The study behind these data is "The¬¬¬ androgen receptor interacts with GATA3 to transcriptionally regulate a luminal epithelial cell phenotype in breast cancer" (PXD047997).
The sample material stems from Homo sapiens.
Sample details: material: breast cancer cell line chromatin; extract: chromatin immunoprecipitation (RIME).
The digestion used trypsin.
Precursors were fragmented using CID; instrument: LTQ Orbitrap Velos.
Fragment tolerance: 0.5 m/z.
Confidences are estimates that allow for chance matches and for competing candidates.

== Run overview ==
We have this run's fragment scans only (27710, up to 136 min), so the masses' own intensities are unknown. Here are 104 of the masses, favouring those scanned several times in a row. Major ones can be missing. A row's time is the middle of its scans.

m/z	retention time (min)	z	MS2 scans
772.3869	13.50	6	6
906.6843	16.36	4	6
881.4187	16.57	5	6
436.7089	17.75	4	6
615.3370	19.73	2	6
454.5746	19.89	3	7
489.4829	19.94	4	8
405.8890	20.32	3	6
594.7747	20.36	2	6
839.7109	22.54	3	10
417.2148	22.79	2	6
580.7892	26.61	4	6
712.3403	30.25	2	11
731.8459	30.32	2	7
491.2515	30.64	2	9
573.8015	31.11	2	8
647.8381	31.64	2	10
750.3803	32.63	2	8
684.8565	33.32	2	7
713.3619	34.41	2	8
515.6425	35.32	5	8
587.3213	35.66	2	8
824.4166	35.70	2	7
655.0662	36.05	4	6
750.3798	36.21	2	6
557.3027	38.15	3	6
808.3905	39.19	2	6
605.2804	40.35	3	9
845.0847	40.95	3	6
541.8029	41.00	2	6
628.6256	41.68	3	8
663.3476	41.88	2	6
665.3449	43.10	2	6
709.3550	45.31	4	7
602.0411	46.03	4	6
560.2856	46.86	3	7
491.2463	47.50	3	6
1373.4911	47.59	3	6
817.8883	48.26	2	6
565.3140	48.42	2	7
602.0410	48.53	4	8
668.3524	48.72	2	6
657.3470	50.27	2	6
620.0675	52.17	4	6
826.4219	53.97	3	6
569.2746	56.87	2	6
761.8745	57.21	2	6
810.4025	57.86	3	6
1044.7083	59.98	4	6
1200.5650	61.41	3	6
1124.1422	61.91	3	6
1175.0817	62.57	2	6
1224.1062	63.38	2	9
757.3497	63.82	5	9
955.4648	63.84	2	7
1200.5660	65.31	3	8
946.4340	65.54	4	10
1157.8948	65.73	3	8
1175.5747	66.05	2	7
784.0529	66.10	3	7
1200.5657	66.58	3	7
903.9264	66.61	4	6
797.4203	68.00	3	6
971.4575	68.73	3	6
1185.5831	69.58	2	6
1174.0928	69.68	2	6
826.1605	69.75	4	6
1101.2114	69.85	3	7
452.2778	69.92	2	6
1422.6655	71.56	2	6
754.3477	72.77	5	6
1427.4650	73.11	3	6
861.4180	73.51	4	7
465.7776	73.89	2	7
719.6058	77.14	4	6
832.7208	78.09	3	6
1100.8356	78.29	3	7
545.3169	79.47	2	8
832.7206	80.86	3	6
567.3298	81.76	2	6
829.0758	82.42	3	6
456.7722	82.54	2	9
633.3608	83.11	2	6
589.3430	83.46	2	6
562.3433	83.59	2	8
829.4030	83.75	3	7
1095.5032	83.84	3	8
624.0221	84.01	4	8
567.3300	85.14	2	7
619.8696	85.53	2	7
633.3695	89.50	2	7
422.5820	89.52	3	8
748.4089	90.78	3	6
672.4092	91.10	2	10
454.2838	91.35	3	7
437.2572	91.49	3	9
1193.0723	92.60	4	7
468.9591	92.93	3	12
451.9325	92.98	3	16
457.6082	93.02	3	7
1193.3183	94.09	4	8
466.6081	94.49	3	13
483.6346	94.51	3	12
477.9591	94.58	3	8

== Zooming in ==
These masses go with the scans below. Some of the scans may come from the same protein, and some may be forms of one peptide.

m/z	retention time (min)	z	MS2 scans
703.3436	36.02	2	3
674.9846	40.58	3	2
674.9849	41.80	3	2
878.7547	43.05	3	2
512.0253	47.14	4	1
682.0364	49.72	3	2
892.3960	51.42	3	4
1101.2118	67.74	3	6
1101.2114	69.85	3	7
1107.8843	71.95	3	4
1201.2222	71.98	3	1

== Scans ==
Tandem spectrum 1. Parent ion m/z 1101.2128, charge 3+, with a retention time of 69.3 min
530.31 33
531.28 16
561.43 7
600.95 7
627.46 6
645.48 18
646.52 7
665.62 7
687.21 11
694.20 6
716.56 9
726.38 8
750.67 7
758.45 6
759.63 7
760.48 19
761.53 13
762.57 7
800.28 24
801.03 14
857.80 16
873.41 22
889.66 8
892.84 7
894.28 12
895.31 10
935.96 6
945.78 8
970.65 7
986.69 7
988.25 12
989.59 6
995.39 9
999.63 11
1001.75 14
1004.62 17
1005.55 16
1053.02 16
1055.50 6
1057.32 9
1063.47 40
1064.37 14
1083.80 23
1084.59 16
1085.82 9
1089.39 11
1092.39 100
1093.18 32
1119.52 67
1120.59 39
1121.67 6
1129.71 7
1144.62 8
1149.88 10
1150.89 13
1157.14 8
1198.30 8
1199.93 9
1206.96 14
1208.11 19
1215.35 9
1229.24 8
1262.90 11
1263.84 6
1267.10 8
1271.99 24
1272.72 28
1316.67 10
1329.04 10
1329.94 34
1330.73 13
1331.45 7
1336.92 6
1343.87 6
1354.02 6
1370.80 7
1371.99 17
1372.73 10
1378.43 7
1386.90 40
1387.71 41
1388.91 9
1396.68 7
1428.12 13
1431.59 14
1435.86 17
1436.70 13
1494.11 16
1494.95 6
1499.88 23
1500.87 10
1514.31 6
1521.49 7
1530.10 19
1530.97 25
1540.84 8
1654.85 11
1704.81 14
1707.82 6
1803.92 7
Marked peaks: {"y21++": 1092.39, "b10": 1119.52, "y13 or b26++": 1386.90, "b10 13C": 1120.59, "y12": 1329.94, "y5": 530.31, "y15++": 800.28, "b24++": 1271.99, "y14": 1499.88, "y8": 873.41, "b29++": 1530.10, "y7": 760.48, "y6": 645.48, "b9": 1004.62, "b13": 1431.59, "y9": 1001.75, "y22++": 1149.88, "y14 13C": 1500.87, "b13++": 716.56, "b23++": 1215.35, "y23-H2O++": 1198.30, "b8": 889.66, "y6 13C": 646.52, "b9-H2O": 986.69, "y11++": 600.95, "y10": 1129.71, "y12++": 665.62, "b5": 561.43, "y14++": 750.67, "y18++": 935.96, "y6-H2O": 627.46, "y13++": 694.20}
Top hit: N(deam)GFIQSLKDDPSQSANVLGEAQKLN(deam)DSQAPK [favoured] or NGFIQ(deam)SLKDDPSQSANVLGEAQKLN(deam)DSQAPK [outside chance] or N(deam)GFIQSLKDDPSQSANVLGEAQKLNDSQ(deam)APK [outside chance]
Too few site-determining ions to place the modification firmly.
From: Immunoglobulin G-binding protein A (spa, P38507, Staphylococcus aureus), a common contaminant

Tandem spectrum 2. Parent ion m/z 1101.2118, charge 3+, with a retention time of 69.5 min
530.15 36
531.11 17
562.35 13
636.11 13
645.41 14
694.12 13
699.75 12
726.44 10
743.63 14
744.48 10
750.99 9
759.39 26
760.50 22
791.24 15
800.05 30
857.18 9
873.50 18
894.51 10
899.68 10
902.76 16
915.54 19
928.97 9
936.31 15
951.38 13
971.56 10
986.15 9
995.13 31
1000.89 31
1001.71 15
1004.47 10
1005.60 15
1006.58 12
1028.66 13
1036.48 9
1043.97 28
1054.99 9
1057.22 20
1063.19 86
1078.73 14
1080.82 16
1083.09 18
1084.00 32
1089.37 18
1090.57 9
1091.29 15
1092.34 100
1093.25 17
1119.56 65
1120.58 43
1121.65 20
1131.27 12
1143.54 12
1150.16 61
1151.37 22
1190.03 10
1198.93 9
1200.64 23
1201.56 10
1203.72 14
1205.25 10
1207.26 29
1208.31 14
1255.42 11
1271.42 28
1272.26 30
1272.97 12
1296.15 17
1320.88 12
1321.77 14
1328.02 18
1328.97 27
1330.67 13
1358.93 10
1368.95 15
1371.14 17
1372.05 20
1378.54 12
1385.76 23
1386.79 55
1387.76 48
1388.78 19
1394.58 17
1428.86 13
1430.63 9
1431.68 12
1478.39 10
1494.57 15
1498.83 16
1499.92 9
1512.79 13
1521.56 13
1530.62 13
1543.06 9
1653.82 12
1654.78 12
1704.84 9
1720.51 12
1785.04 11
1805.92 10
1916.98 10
Marked peaks: {"y21++": 1092.34, "y30+++": 1063.19, "b10": 1119.56, "y13 or b26++": 1386.79, "b10 13C": 1120.58, "y5": 530.15, "y28+++": 995.13, "y15++": 800.05, "y23++": 1207.26, "y20++ or y29+++": 1043.97, "y11": 1200.64, "y25++": 1328.02, "y8": 873.50, "y5 13C": 531.11, "y26++": 1371.14, "y18++": 936.31, "b28++": 1494.57, "y6": 645.41, "b13": 1431.68, "y11 13C": 1201.56, "b9": 1004.47, "y16++": 857.18}
Top hit: N(deam)GFIQSLKDDPSQSANVLGEAQKLN(deam)DSQAPK [uncertain] or N(deam)GFIQSLKDDPSQSAN(deam)VLGEAQKLNDSQAPK [outside chance] or N(deam)GFIQSLKDDPSQSANVLGEAQ(deam)KLNDSQAPK [outside chance] or N(deam)GFIQSLKDDPSQSANVLGEAQKLNDSQ(deam)APK [outside chance]
Too few site-determining ions to place the modification firmly.
From: Immunoglobulin G-binding protein A (spa, P38507, Staphylococcus aureus), a common contaminant

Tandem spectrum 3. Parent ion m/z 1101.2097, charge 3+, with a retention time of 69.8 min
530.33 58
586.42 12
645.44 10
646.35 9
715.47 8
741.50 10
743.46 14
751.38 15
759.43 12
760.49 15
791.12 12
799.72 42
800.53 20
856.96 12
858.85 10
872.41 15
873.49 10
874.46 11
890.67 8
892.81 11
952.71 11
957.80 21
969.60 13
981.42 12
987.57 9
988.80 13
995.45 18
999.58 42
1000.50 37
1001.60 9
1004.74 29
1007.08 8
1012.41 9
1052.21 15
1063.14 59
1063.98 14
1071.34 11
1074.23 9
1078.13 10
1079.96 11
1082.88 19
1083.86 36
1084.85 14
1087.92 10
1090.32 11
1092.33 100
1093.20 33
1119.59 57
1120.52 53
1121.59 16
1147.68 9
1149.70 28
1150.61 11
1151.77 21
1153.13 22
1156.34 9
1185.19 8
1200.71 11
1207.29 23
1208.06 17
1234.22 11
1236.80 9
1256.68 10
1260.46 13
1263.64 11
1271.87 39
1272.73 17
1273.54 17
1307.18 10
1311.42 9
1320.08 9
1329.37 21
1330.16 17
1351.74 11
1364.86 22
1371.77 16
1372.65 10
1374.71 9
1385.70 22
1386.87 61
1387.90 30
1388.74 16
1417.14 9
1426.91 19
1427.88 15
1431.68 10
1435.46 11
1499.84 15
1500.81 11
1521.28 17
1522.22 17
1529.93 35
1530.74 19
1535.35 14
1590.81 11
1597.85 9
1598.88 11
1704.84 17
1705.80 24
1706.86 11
Marked peaks: {"y21++": 1092.33, "b26++": 1386.87, "y30+++": 1063.14, "y5": 530.33, "b10": 1119.59, "y15++": 799.72, "b29++": 1529.93, "y22++": 1149.70, "y13": 1385.70, "b22++": 1151.77, "b25++": 1329.37, "b16": 1704.84, "y8": 872.41, "b20++": 1052.21, "y7": 759.43, "y16++": 856.96, "y27++": 1435.46, "y8 13C": 873.49, "y6": 645.44, "b13": 1431.68, "y15": 1597.85, "b19++ or b9-NH3": 987.57}
Top hit: N(deam)GFIQSLKDDPSQSAN(deam)VLGEAQKLNDSQAPK [uncertain] or N(deam)GFIQSLKDDPSQSANVLGEAQ(deam)KLNDSQAPK [outside chance] or N(deam)GFIQSLKDDPSQSANVLGEAQKLN(deam)DSQAPK [outside chance]
Too few site-determining ions to place the modification firmly.
From: Immunoglobulin G-binding protein A (spa, P38507, Staphylococcus aureus), a common contaminant, if the peptide is right

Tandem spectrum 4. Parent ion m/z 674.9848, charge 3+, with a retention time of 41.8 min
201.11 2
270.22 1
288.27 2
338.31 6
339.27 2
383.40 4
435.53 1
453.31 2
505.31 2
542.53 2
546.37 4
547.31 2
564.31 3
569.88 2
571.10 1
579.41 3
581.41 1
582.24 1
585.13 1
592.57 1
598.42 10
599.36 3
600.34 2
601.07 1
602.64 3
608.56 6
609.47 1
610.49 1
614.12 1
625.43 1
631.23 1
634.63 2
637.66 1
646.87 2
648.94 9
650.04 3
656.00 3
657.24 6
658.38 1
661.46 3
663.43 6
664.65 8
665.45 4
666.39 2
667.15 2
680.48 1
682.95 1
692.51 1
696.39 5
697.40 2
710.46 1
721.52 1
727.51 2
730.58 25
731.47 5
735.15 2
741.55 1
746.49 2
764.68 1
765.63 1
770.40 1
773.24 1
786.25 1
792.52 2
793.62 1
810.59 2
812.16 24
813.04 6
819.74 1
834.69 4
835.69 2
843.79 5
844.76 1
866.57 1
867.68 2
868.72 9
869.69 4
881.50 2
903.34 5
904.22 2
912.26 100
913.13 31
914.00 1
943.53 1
Marked peaks: {"y15++": 912.26, "y12++": 730.58, "y13++": 812.16, "y10++": 598.42, "y11++": 648.94, "y14++": 868.72, "b12++": 664.65, "y2": 338.31, "y5": 696.39, "b5-H2O": 546.37, "y9++": 569.88, "b2": 201.11, "y7": 881.50, "y5 13C": 697.40}
Top hit: SISLYYTGEKGQNQ(deam)DYR [uncertain] or SISLYYTGEKGQN(deam)QDYR [uncertain]
Too few site-determining ions to place the modification firmly.
From: Nucleolin (NCL, P19338)

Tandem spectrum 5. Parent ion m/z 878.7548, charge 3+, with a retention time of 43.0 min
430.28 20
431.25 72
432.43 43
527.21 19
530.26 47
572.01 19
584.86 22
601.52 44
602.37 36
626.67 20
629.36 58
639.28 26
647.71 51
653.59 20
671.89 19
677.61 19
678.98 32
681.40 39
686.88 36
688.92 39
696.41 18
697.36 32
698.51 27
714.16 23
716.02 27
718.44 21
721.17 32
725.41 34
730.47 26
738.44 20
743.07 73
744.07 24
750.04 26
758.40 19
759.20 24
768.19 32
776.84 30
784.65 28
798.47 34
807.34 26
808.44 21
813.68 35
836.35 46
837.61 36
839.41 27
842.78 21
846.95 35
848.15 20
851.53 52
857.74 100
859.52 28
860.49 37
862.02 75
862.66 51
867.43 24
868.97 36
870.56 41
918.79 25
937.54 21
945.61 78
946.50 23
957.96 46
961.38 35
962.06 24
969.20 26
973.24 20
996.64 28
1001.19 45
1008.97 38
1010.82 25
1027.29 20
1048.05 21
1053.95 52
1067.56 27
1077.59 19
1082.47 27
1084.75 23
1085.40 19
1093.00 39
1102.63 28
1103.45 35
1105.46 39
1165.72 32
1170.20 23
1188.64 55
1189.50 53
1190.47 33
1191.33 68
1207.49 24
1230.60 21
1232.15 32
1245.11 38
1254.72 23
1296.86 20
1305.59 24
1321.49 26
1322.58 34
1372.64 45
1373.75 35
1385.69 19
Marked peaks: {"b14++": 743.07, "y4": 431.25, "y5": 530.26, "y6": 601.52, "y14++": 725.41, "b21++": 1102.63, "y8": 859.52, "y13": 1321.49, "y7": 730.47, "y19++": 969.20, "y12": 1207.49, "b9-H2O": 937.54, "y8++": 430.28, "b7-NH3": 738.44}
Top hit: QKPMNVGLSETQNGGM(ox)SQ(deam)EAVGNIK [favoured] or QKPMNVGLSETQN(deam)GGM(ox)SQEAVGNIK [outside chance] or QKPM(ox)NVGLSETQNGGMSQ(deam)EAVGNIK [outside chance]
Too few site-determining ions to place the modification firmly.
From: ATP-dependent RNA helicase DDX18 (DDX18, Q9NVP1)

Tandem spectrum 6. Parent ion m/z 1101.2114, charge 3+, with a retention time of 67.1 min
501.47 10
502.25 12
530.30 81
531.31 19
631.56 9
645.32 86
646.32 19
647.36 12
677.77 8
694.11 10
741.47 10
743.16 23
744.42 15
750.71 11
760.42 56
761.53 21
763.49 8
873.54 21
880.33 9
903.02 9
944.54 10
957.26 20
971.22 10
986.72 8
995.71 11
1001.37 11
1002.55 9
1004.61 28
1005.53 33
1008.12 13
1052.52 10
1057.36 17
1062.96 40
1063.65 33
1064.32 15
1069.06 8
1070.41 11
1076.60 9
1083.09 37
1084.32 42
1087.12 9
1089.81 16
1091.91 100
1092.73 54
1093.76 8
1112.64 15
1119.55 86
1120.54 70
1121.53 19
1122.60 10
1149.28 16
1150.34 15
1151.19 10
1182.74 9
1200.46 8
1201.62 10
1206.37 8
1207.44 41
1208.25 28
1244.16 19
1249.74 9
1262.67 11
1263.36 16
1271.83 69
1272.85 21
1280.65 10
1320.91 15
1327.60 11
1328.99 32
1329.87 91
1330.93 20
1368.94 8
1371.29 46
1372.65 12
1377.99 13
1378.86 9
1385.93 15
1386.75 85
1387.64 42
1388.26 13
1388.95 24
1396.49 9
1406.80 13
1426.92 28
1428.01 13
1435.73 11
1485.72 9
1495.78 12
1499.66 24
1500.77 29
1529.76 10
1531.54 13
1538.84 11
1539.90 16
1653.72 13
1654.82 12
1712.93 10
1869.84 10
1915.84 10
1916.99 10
Marked peaks: {"y21++": 1091.91, "b10": 1119.55, "y6": 645.32, "y13": 1386.75, "y5": 530.30, "b10 13C": 1120.54, "b24++": 1271.83, "y7": 760.42, "y26++": 1371.29, "y13 13C": 1387.64, "y23++": 1207.44, "y30+++": 1062.96, "y21-H2O++": 1083.09, "b25++": 1328.99, "b14-H2O": 1500.77, "b9": 1004.61, "y14": 1499.66, "y8": 873.54, "y7 13C": 761.53, "y5 13C": 531.31, "y6 13C": 646.32, "b7-NH3": 744.42, "y10-NH3": 1112.64, "y25++": 1327.60, "b29++": 1529.76, "y9++": 501.47, "y16": 1712.93, "y13++": 694.11, "b21++": 1087.12, "b23-H2O++": 1206.37, "y11": 1200.46}
Top hit: N(deam)GFIQSLKDDPSQSANVLGEAQKLN(deam)DSQAPK [uncertain] or N(deam)GFIQSLKDDPSQSANVLGEAQKLNDSQ(deam)APK [outside chance] or NGFIQ(deam)SLKDDPSQSANVLGEAQKLN(deam)DSQAPK [outside chance] or NGFIQ(deam)SLKDDPSQSANVLGEAQKLNDSQ(deam)APK [outside chance]
Too few site-determining ions to place the modification firmly.
From: Immunoglobulin G-binding protein A (spa, P38507, Staphylococcus aureus), a common contaminant

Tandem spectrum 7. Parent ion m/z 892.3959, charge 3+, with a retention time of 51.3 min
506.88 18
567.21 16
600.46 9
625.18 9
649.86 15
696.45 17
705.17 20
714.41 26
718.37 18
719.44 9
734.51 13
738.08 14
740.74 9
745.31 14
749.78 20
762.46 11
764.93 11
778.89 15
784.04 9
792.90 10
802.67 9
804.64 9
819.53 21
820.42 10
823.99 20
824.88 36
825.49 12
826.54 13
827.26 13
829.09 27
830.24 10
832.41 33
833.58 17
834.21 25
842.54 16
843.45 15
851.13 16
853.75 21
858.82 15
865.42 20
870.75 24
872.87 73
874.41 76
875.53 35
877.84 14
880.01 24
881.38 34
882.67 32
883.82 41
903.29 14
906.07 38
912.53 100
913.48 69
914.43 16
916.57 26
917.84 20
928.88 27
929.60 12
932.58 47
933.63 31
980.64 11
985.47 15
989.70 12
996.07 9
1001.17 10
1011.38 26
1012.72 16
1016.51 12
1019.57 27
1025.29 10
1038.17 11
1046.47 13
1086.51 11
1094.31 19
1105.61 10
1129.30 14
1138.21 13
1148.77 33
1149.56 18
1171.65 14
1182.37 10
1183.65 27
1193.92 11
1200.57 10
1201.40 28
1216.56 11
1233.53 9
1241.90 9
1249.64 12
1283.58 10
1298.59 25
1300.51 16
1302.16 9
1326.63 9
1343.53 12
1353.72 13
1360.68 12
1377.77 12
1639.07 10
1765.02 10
Marked peaks: {"y8": 912.53, "y8 13C": 913.48, "b9": 932.58, "b11": 1148.77, "b17++": 882.67, "b9 13C": 933.63, "y11": 1183.65, "b10": 1019.57, "y17++": 928.88, "y15++": 829.09, "y9": 1011.38, "y12": 1298.59, "b8": 819.53, "b7": 718.37, "y6": 696.45, "y5": 567.21, "y12++": 649.86, "b12": 1249.64, "b13": 1377.77, "y7": 825.49, "b8 13C": 820.42, "y23++": 1200.57, "b21++": 1105.61, "b7 13C": 719.44}
Top hit: FQGASNLTLSETQN(deam)GDVSEETM(ox)GSR [probable]
From: ATP-dependent RNA helicase DDX18 (DDX18, Q9NVP1)

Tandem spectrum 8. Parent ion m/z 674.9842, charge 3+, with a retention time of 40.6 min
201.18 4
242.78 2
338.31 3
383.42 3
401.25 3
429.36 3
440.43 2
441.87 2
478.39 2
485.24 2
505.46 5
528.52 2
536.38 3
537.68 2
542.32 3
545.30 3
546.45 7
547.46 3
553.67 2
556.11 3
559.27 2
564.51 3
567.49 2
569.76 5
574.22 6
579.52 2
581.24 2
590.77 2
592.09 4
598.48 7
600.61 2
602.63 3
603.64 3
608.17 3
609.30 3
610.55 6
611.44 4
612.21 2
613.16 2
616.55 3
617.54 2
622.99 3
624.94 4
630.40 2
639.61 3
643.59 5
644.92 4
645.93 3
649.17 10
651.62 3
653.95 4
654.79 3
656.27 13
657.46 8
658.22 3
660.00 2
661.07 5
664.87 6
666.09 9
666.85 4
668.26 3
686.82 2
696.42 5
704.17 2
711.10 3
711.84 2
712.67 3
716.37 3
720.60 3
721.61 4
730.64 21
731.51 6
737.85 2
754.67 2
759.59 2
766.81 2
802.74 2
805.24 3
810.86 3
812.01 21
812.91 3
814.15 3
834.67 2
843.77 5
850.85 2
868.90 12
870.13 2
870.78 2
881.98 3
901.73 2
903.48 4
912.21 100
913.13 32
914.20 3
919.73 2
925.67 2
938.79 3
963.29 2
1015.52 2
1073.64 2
Marked peaks: {"y15++": 912.21, "y12++": 730.64, "y13++": 812.01, "b12-NH3++": 656.27, "y14++": 868.90, "y11++": 649.17, "y5": 696.42, "b2": 201.18, "y2": 338.31, "b4": 401.25}
Top hit: SISLYYTGEKGQN(deam)QDYR [favoured] or SISLYYTGEKGQ(deam)NQDYR [outside chance] or SISLYYTGEKGQNQ(deam)DYR [outside chance]
Too few site-determining ions to place the modification firmly.
From: Nucleolin (NCL, P19338)

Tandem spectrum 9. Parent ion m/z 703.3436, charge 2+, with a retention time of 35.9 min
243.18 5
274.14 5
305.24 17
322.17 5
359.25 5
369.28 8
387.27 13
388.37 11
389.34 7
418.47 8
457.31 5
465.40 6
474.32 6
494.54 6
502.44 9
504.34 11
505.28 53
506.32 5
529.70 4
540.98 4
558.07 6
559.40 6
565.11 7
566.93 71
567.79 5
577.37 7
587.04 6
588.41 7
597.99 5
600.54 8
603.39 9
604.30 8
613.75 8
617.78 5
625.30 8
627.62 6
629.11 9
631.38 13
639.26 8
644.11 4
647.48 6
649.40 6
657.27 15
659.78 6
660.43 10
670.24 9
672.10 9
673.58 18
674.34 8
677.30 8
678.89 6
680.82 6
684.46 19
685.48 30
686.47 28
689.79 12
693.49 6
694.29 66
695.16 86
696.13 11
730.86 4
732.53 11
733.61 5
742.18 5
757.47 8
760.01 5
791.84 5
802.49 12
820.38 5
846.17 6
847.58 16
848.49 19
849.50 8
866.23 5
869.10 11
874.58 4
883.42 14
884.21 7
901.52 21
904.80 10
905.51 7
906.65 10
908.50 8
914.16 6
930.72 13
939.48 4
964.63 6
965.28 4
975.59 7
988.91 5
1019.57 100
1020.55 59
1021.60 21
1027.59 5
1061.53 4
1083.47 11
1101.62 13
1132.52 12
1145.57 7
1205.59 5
Marked peaks: {"y10": 1019.57, "y11++": 566.93, "prec-H2O++": 694.29, "y10 13C": 1020.55, "y5": 505.28, "b9": 901.52, "y3": 305.24, "y8": 847.58, "b7-NH3": 657.27, "b9-H2O": 883.42, "b4": 387.27, "b11": 1101.62, "y12++": 631.38, "b8": 802.49, "y11": 1132.52, "y7": 732.53, "b11-H2O": 1083.47, "b5": 502.44, "b4-H2O": 369.28, "y4": 418.47, "a5": 474.32, "b6": 559.40, "a4": 359.25, "b3": 274.14, "y5 13C": 506.32, "y7 13C": 733.61}
Top hit: SGELN(deam)GDQVSLGTK [secure]
From: Protein CUSTOS (CUSTOS, Q96C57)

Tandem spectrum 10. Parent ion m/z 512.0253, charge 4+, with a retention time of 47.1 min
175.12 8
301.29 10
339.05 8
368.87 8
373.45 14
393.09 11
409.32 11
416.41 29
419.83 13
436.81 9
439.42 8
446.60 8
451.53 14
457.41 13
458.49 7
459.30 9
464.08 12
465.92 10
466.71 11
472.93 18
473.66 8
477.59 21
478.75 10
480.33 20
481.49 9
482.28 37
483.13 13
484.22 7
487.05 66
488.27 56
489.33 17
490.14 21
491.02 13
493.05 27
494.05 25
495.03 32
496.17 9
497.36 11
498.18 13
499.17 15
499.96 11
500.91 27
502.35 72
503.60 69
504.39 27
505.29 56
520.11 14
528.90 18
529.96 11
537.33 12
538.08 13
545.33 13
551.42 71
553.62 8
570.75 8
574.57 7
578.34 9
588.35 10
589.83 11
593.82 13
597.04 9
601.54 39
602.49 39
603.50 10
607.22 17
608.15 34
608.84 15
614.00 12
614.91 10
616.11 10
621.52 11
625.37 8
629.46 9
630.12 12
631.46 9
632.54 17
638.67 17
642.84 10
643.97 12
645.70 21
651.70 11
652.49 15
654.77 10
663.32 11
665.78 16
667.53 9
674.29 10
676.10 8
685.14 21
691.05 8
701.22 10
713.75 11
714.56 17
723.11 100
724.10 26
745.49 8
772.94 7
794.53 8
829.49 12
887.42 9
Marked peaks: {"y13++": 723.11, "y10++": 551.42, "y9++": 487.05, "b5": 601.54, "y13+++": 482.28, "y11++": 608.15, "b8++": 472.93, "b9++": 537.33, "b14++": 772.94}
Top hit: KPYVLN(deam)DLEAEASLPEKK [probable]
From: Nucleolar protein 16 (NOP16, Q9Y3C1)

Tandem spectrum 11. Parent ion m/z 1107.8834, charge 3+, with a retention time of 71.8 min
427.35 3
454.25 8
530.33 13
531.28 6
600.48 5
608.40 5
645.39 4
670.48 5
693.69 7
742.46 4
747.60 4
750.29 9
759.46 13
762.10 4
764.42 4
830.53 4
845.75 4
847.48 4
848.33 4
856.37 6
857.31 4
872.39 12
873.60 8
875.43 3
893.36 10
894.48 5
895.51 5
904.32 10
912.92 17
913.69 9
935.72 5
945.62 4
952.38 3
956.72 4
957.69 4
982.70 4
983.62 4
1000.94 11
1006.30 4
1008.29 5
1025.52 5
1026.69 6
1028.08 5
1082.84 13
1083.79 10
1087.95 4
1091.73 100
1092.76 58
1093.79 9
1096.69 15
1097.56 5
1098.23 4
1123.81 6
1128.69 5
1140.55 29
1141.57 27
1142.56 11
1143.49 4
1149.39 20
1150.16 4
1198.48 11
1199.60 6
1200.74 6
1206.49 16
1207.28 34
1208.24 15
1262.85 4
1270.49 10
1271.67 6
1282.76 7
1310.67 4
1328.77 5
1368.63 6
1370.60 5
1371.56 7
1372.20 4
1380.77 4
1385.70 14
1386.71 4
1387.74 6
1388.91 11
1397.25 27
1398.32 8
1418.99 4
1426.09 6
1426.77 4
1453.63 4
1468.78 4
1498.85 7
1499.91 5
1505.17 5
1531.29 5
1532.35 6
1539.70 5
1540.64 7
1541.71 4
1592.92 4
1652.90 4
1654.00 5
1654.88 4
Marked peaks: none
Top hit: no peptide assigned

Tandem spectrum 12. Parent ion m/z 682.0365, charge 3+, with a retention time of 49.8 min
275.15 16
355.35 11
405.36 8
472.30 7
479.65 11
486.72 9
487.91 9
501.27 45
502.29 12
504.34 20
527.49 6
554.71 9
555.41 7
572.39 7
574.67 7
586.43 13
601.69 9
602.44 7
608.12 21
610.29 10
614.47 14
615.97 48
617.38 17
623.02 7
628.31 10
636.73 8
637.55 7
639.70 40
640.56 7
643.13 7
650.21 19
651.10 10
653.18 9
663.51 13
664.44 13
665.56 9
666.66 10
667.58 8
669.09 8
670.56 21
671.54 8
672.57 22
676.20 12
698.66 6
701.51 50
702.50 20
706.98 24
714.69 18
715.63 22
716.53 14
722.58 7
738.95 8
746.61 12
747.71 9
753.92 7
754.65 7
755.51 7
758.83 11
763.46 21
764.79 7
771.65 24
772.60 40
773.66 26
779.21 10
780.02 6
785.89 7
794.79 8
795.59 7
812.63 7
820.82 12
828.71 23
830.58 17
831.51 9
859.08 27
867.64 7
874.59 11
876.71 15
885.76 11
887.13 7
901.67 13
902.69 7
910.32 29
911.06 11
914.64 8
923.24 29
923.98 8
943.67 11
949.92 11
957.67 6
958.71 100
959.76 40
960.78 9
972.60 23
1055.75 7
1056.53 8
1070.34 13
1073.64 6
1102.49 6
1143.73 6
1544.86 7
Marked peaks: {"y17++": 958.71, "y6": 701.51, "y4": 501.27, "y7 or b14++": 772.60, "y17+++": 639.70, "y16++": 910.32, "b13-H2O++": 706.98, "y9": 972.60, "y15++": 828.71, "b6": 715.63, "b12++": 672.57, "y11++": 608.12, "b14-H2O++": 763.46, "y6 13C": 702.50, "b7": 830.58, "y2": 275.15, "b16-H2O++": 876.71, "y5": 614.47, "y8": 901.67, "b12-H2O++": 663.51, "y4 13C": 502.29, "prec-H2O+++": 676.20, "b17++ or y17-H2O++": 949.92, "b8": 943.67, "b16++": 885.76, "y14++": 779.21, "y9++": 486.72, "b7 13C": 831.51, "y13++": 722.58, "y8 13C": 902.69, "y7-NH3": 755.51, "b8++": 472.30, "b10++": 572.39, "y7-H2O": 754.65, "b10": 1143.73}
Top hit: KPYVLNDLEAEASLPEKK [secure]
From: Nucleolar protein 16 (NOP16, Q9Y3C1)

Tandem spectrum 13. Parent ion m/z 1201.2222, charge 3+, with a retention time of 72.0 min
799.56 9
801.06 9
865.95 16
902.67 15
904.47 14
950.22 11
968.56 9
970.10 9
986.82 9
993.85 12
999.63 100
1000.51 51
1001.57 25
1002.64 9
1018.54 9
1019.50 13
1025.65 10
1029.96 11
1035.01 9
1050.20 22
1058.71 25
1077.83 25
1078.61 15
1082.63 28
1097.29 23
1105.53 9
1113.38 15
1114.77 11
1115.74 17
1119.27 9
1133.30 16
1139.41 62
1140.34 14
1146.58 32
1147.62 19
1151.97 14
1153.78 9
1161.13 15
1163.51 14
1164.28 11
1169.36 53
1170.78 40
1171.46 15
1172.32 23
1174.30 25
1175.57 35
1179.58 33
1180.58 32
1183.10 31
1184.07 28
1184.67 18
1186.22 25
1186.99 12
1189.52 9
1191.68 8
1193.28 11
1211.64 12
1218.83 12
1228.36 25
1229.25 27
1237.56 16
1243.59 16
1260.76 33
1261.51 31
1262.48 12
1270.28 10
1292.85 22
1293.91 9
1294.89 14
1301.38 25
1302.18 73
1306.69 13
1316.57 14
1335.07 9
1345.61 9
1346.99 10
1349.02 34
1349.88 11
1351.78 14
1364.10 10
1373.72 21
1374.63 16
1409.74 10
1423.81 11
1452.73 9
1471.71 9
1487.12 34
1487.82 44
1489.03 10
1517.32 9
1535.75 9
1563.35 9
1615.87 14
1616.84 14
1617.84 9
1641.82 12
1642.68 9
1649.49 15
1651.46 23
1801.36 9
Marked peaks: {"y8": 999.63, "b22++": 1302.18, "y28+++": 1139.41, "y8 13C": 1000.51, "y24++": 1487.82, "y10": 1260.76, "y9 or b10": 1146.58, "b18++": 1058.71, "y21++": 1292.85, "y11": 1373.72, "y10-NH3 or b11-H2O": 1243.59, "y11 13C": 1374.63, "y19++ or b20++": 1171.46, "y7": 902.67, "y13": 1615.87, "y13 13C": 1616.84, "y23++": 1423.81, "b9": 1018.54}
Top hit: ADAQQNKFN(deam)KDQQ(deam)SAFYEILNM(ox)PNLNEEQR [outside chance] or ADAQQNKFN(deam)KDQ(deam)QSAFYEILNM(ox)PNLNEEQR [outside chance] or ADAQQN(deam)KFN(deam)KDQQSAFYEILNM(ox)PNLNEEQR [outside chance]
Too few site-determining ions to place the modification firmly.
From: Immunoglobulin G-binding protein A (spa, P38507, Staphylococcus aureus), a common contaminant, if the peptide is right

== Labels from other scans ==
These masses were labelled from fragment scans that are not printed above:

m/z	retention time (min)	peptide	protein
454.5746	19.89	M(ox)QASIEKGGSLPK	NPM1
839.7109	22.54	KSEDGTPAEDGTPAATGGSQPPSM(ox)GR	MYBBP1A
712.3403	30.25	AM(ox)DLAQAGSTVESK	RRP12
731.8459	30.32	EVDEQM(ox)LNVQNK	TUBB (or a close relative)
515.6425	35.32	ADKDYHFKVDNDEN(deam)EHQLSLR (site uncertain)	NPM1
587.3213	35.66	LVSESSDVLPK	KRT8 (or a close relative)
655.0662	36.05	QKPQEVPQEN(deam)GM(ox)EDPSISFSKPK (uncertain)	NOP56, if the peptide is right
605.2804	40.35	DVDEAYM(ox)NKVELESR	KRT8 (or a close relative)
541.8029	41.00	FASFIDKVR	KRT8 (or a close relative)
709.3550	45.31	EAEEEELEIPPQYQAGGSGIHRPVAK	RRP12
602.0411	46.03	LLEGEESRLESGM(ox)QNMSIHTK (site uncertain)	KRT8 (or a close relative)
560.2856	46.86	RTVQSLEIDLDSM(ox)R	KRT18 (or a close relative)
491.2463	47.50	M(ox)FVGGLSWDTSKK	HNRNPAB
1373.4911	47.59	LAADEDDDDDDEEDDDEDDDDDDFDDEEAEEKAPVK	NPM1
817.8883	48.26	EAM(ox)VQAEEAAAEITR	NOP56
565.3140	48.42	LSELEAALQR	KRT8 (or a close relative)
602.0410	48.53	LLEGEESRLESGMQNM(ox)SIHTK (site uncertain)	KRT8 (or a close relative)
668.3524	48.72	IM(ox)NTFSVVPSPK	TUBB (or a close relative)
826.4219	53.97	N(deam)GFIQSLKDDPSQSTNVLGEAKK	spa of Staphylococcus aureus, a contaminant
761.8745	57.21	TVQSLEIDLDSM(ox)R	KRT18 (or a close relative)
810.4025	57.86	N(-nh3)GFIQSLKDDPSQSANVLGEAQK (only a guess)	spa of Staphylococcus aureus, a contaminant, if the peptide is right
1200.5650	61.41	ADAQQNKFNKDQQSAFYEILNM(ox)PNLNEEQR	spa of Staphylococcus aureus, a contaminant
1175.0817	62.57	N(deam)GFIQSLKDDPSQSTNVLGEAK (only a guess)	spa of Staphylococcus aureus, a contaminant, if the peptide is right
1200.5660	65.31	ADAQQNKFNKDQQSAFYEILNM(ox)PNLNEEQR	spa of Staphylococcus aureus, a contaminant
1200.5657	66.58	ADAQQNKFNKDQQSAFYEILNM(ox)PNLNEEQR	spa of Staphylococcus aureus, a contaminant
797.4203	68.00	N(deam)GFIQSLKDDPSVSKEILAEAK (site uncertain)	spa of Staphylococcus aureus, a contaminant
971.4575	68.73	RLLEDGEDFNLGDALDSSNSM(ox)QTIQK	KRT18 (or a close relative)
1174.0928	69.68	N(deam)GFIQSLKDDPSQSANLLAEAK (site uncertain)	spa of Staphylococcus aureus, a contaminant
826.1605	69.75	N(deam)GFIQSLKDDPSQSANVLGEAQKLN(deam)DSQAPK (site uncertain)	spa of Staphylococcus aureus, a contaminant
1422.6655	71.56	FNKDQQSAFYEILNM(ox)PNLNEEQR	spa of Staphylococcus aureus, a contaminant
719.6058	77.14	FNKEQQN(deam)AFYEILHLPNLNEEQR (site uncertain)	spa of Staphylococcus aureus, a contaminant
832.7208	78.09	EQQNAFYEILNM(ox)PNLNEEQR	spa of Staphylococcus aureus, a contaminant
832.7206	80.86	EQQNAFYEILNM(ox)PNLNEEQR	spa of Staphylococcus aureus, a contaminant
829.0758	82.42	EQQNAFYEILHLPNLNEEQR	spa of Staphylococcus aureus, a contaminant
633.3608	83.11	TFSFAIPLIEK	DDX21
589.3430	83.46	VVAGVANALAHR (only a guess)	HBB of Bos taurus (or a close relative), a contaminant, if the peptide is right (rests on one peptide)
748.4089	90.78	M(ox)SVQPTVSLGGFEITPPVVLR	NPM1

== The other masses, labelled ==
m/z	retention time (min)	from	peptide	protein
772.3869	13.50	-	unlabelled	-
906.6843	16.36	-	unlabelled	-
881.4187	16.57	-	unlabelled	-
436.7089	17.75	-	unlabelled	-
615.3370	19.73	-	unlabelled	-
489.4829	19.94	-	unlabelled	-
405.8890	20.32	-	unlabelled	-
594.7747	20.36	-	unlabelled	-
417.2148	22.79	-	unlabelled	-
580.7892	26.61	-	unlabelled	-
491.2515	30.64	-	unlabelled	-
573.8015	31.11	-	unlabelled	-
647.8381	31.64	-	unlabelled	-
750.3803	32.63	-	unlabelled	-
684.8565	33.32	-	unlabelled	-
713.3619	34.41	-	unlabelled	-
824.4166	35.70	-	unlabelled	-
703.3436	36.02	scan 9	SGELN(deam)GDQVSLGTK	CUSTOS
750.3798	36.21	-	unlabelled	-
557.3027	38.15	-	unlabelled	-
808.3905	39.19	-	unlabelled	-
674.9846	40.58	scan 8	SISLYYTGEKGQN(deam)QDYR (site uncertain)	NCL
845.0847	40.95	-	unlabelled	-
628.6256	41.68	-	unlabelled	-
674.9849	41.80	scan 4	SISLYYTGEKGQNQ(deam)DYR (site uncertain)	NCL
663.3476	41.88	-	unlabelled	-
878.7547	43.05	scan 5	QKPMNVGLSETQNGGM(ox)SQ(deam)EAVGNIK (site uncertain)	DDX18
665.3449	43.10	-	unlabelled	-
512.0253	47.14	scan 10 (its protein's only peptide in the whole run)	KPYVLN(deam)DLEAEASLPEKK	NOP16 (rests on one peptide)
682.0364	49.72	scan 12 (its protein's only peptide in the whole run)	KPYVLNDLEAEASLPEKK	NOP16 (rests on one peptide)
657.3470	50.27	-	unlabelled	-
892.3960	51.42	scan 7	FQGASNLTLSETQN(deam)GDVSEETM(ox)GSR	DDX18
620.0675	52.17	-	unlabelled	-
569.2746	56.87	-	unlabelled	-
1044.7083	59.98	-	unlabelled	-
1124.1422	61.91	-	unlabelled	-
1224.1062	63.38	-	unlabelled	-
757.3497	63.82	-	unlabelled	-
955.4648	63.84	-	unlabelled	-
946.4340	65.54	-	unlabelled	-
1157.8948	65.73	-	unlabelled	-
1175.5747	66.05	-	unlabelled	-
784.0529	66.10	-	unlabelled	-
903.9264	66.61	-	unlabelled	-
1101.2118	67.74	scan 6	N(deam)GFIQSLKDDPSQSANVLGEAQKLN(deam)DSQAPK (site uncertain)	spa of Staphylococcus aureus, a contaminant
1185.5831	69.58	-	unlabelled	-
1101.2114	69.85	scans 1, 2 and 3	N(deam)GFIQSLKDDPSQSANVLGEAQKLN(deam)DSQAPK (site uncertain)	spa of Staphylococcus aureus, a contaminant
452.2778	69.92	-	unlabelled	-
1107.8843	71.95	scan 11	unlabelled	-
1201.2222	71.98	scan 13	ADAQQNKFN(deam)KDQQ(deam)SAFYEILNM(ox)PNLNEEQR (only a guess)	spa of Staphylococcus aureus, a contaminant, if the peptide is right
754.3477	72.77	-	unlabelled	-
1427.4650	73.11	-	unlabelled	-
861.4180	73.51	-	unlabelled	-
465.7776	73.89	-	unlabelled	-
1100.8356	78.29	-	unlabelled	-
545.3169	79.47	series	likely a PEG-type polymer or detergent, in a series 44.026 Da apart in neutral mass	-
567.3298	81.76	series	likely a PEG-type polymer or detergent, in a series 44.026 Da apart in neutral mass	-
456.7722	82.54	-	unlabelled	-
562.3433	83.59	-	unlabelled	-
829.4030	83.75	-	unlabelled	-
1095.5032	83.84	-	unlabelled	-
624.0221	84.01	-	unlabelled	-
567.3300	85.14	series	likely a PEG-type polymer or detergent, in a series 44.026 Da apart in neutral mass	-
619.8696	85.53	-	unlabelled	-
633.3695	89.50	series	likely a PEG-type polymer or detergent, in a series 44.026 Da apart in neutral mass	-
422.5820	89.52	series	likely a PEG-type polymer or detergent, in a series 44.026 Da apart in neutral mass	-
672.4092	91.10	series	likely a PEG-type polymer or detergent, in a series 44.026 Da apart in neutral mass	-
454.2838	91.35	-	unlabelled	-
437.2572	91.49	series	likely a PEG-type polymer or detergent, in a series 44.026 Da apart in neutral mass	-
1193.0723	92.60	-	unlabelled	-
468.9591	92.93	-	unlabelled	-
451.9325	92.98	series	likely a PEG-type polymer or detergent, in a series 44.026 Da apart in neutral mass	-
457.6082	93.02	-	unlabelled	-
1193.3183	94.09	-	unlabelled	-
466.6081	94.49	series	likely a PEG-type polymer or detergent, in a series 44.026 Da apart in neutral mass	-
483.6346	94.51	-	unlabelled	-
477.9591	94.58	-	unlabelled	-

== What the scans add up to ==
- Scans 5 and 7: 2 peptides of ATP-dependent RNA helicase DDX18 (DDX18, Q9NVP1). These scans cover residues 27-51 and 58-82 of its 670 residues.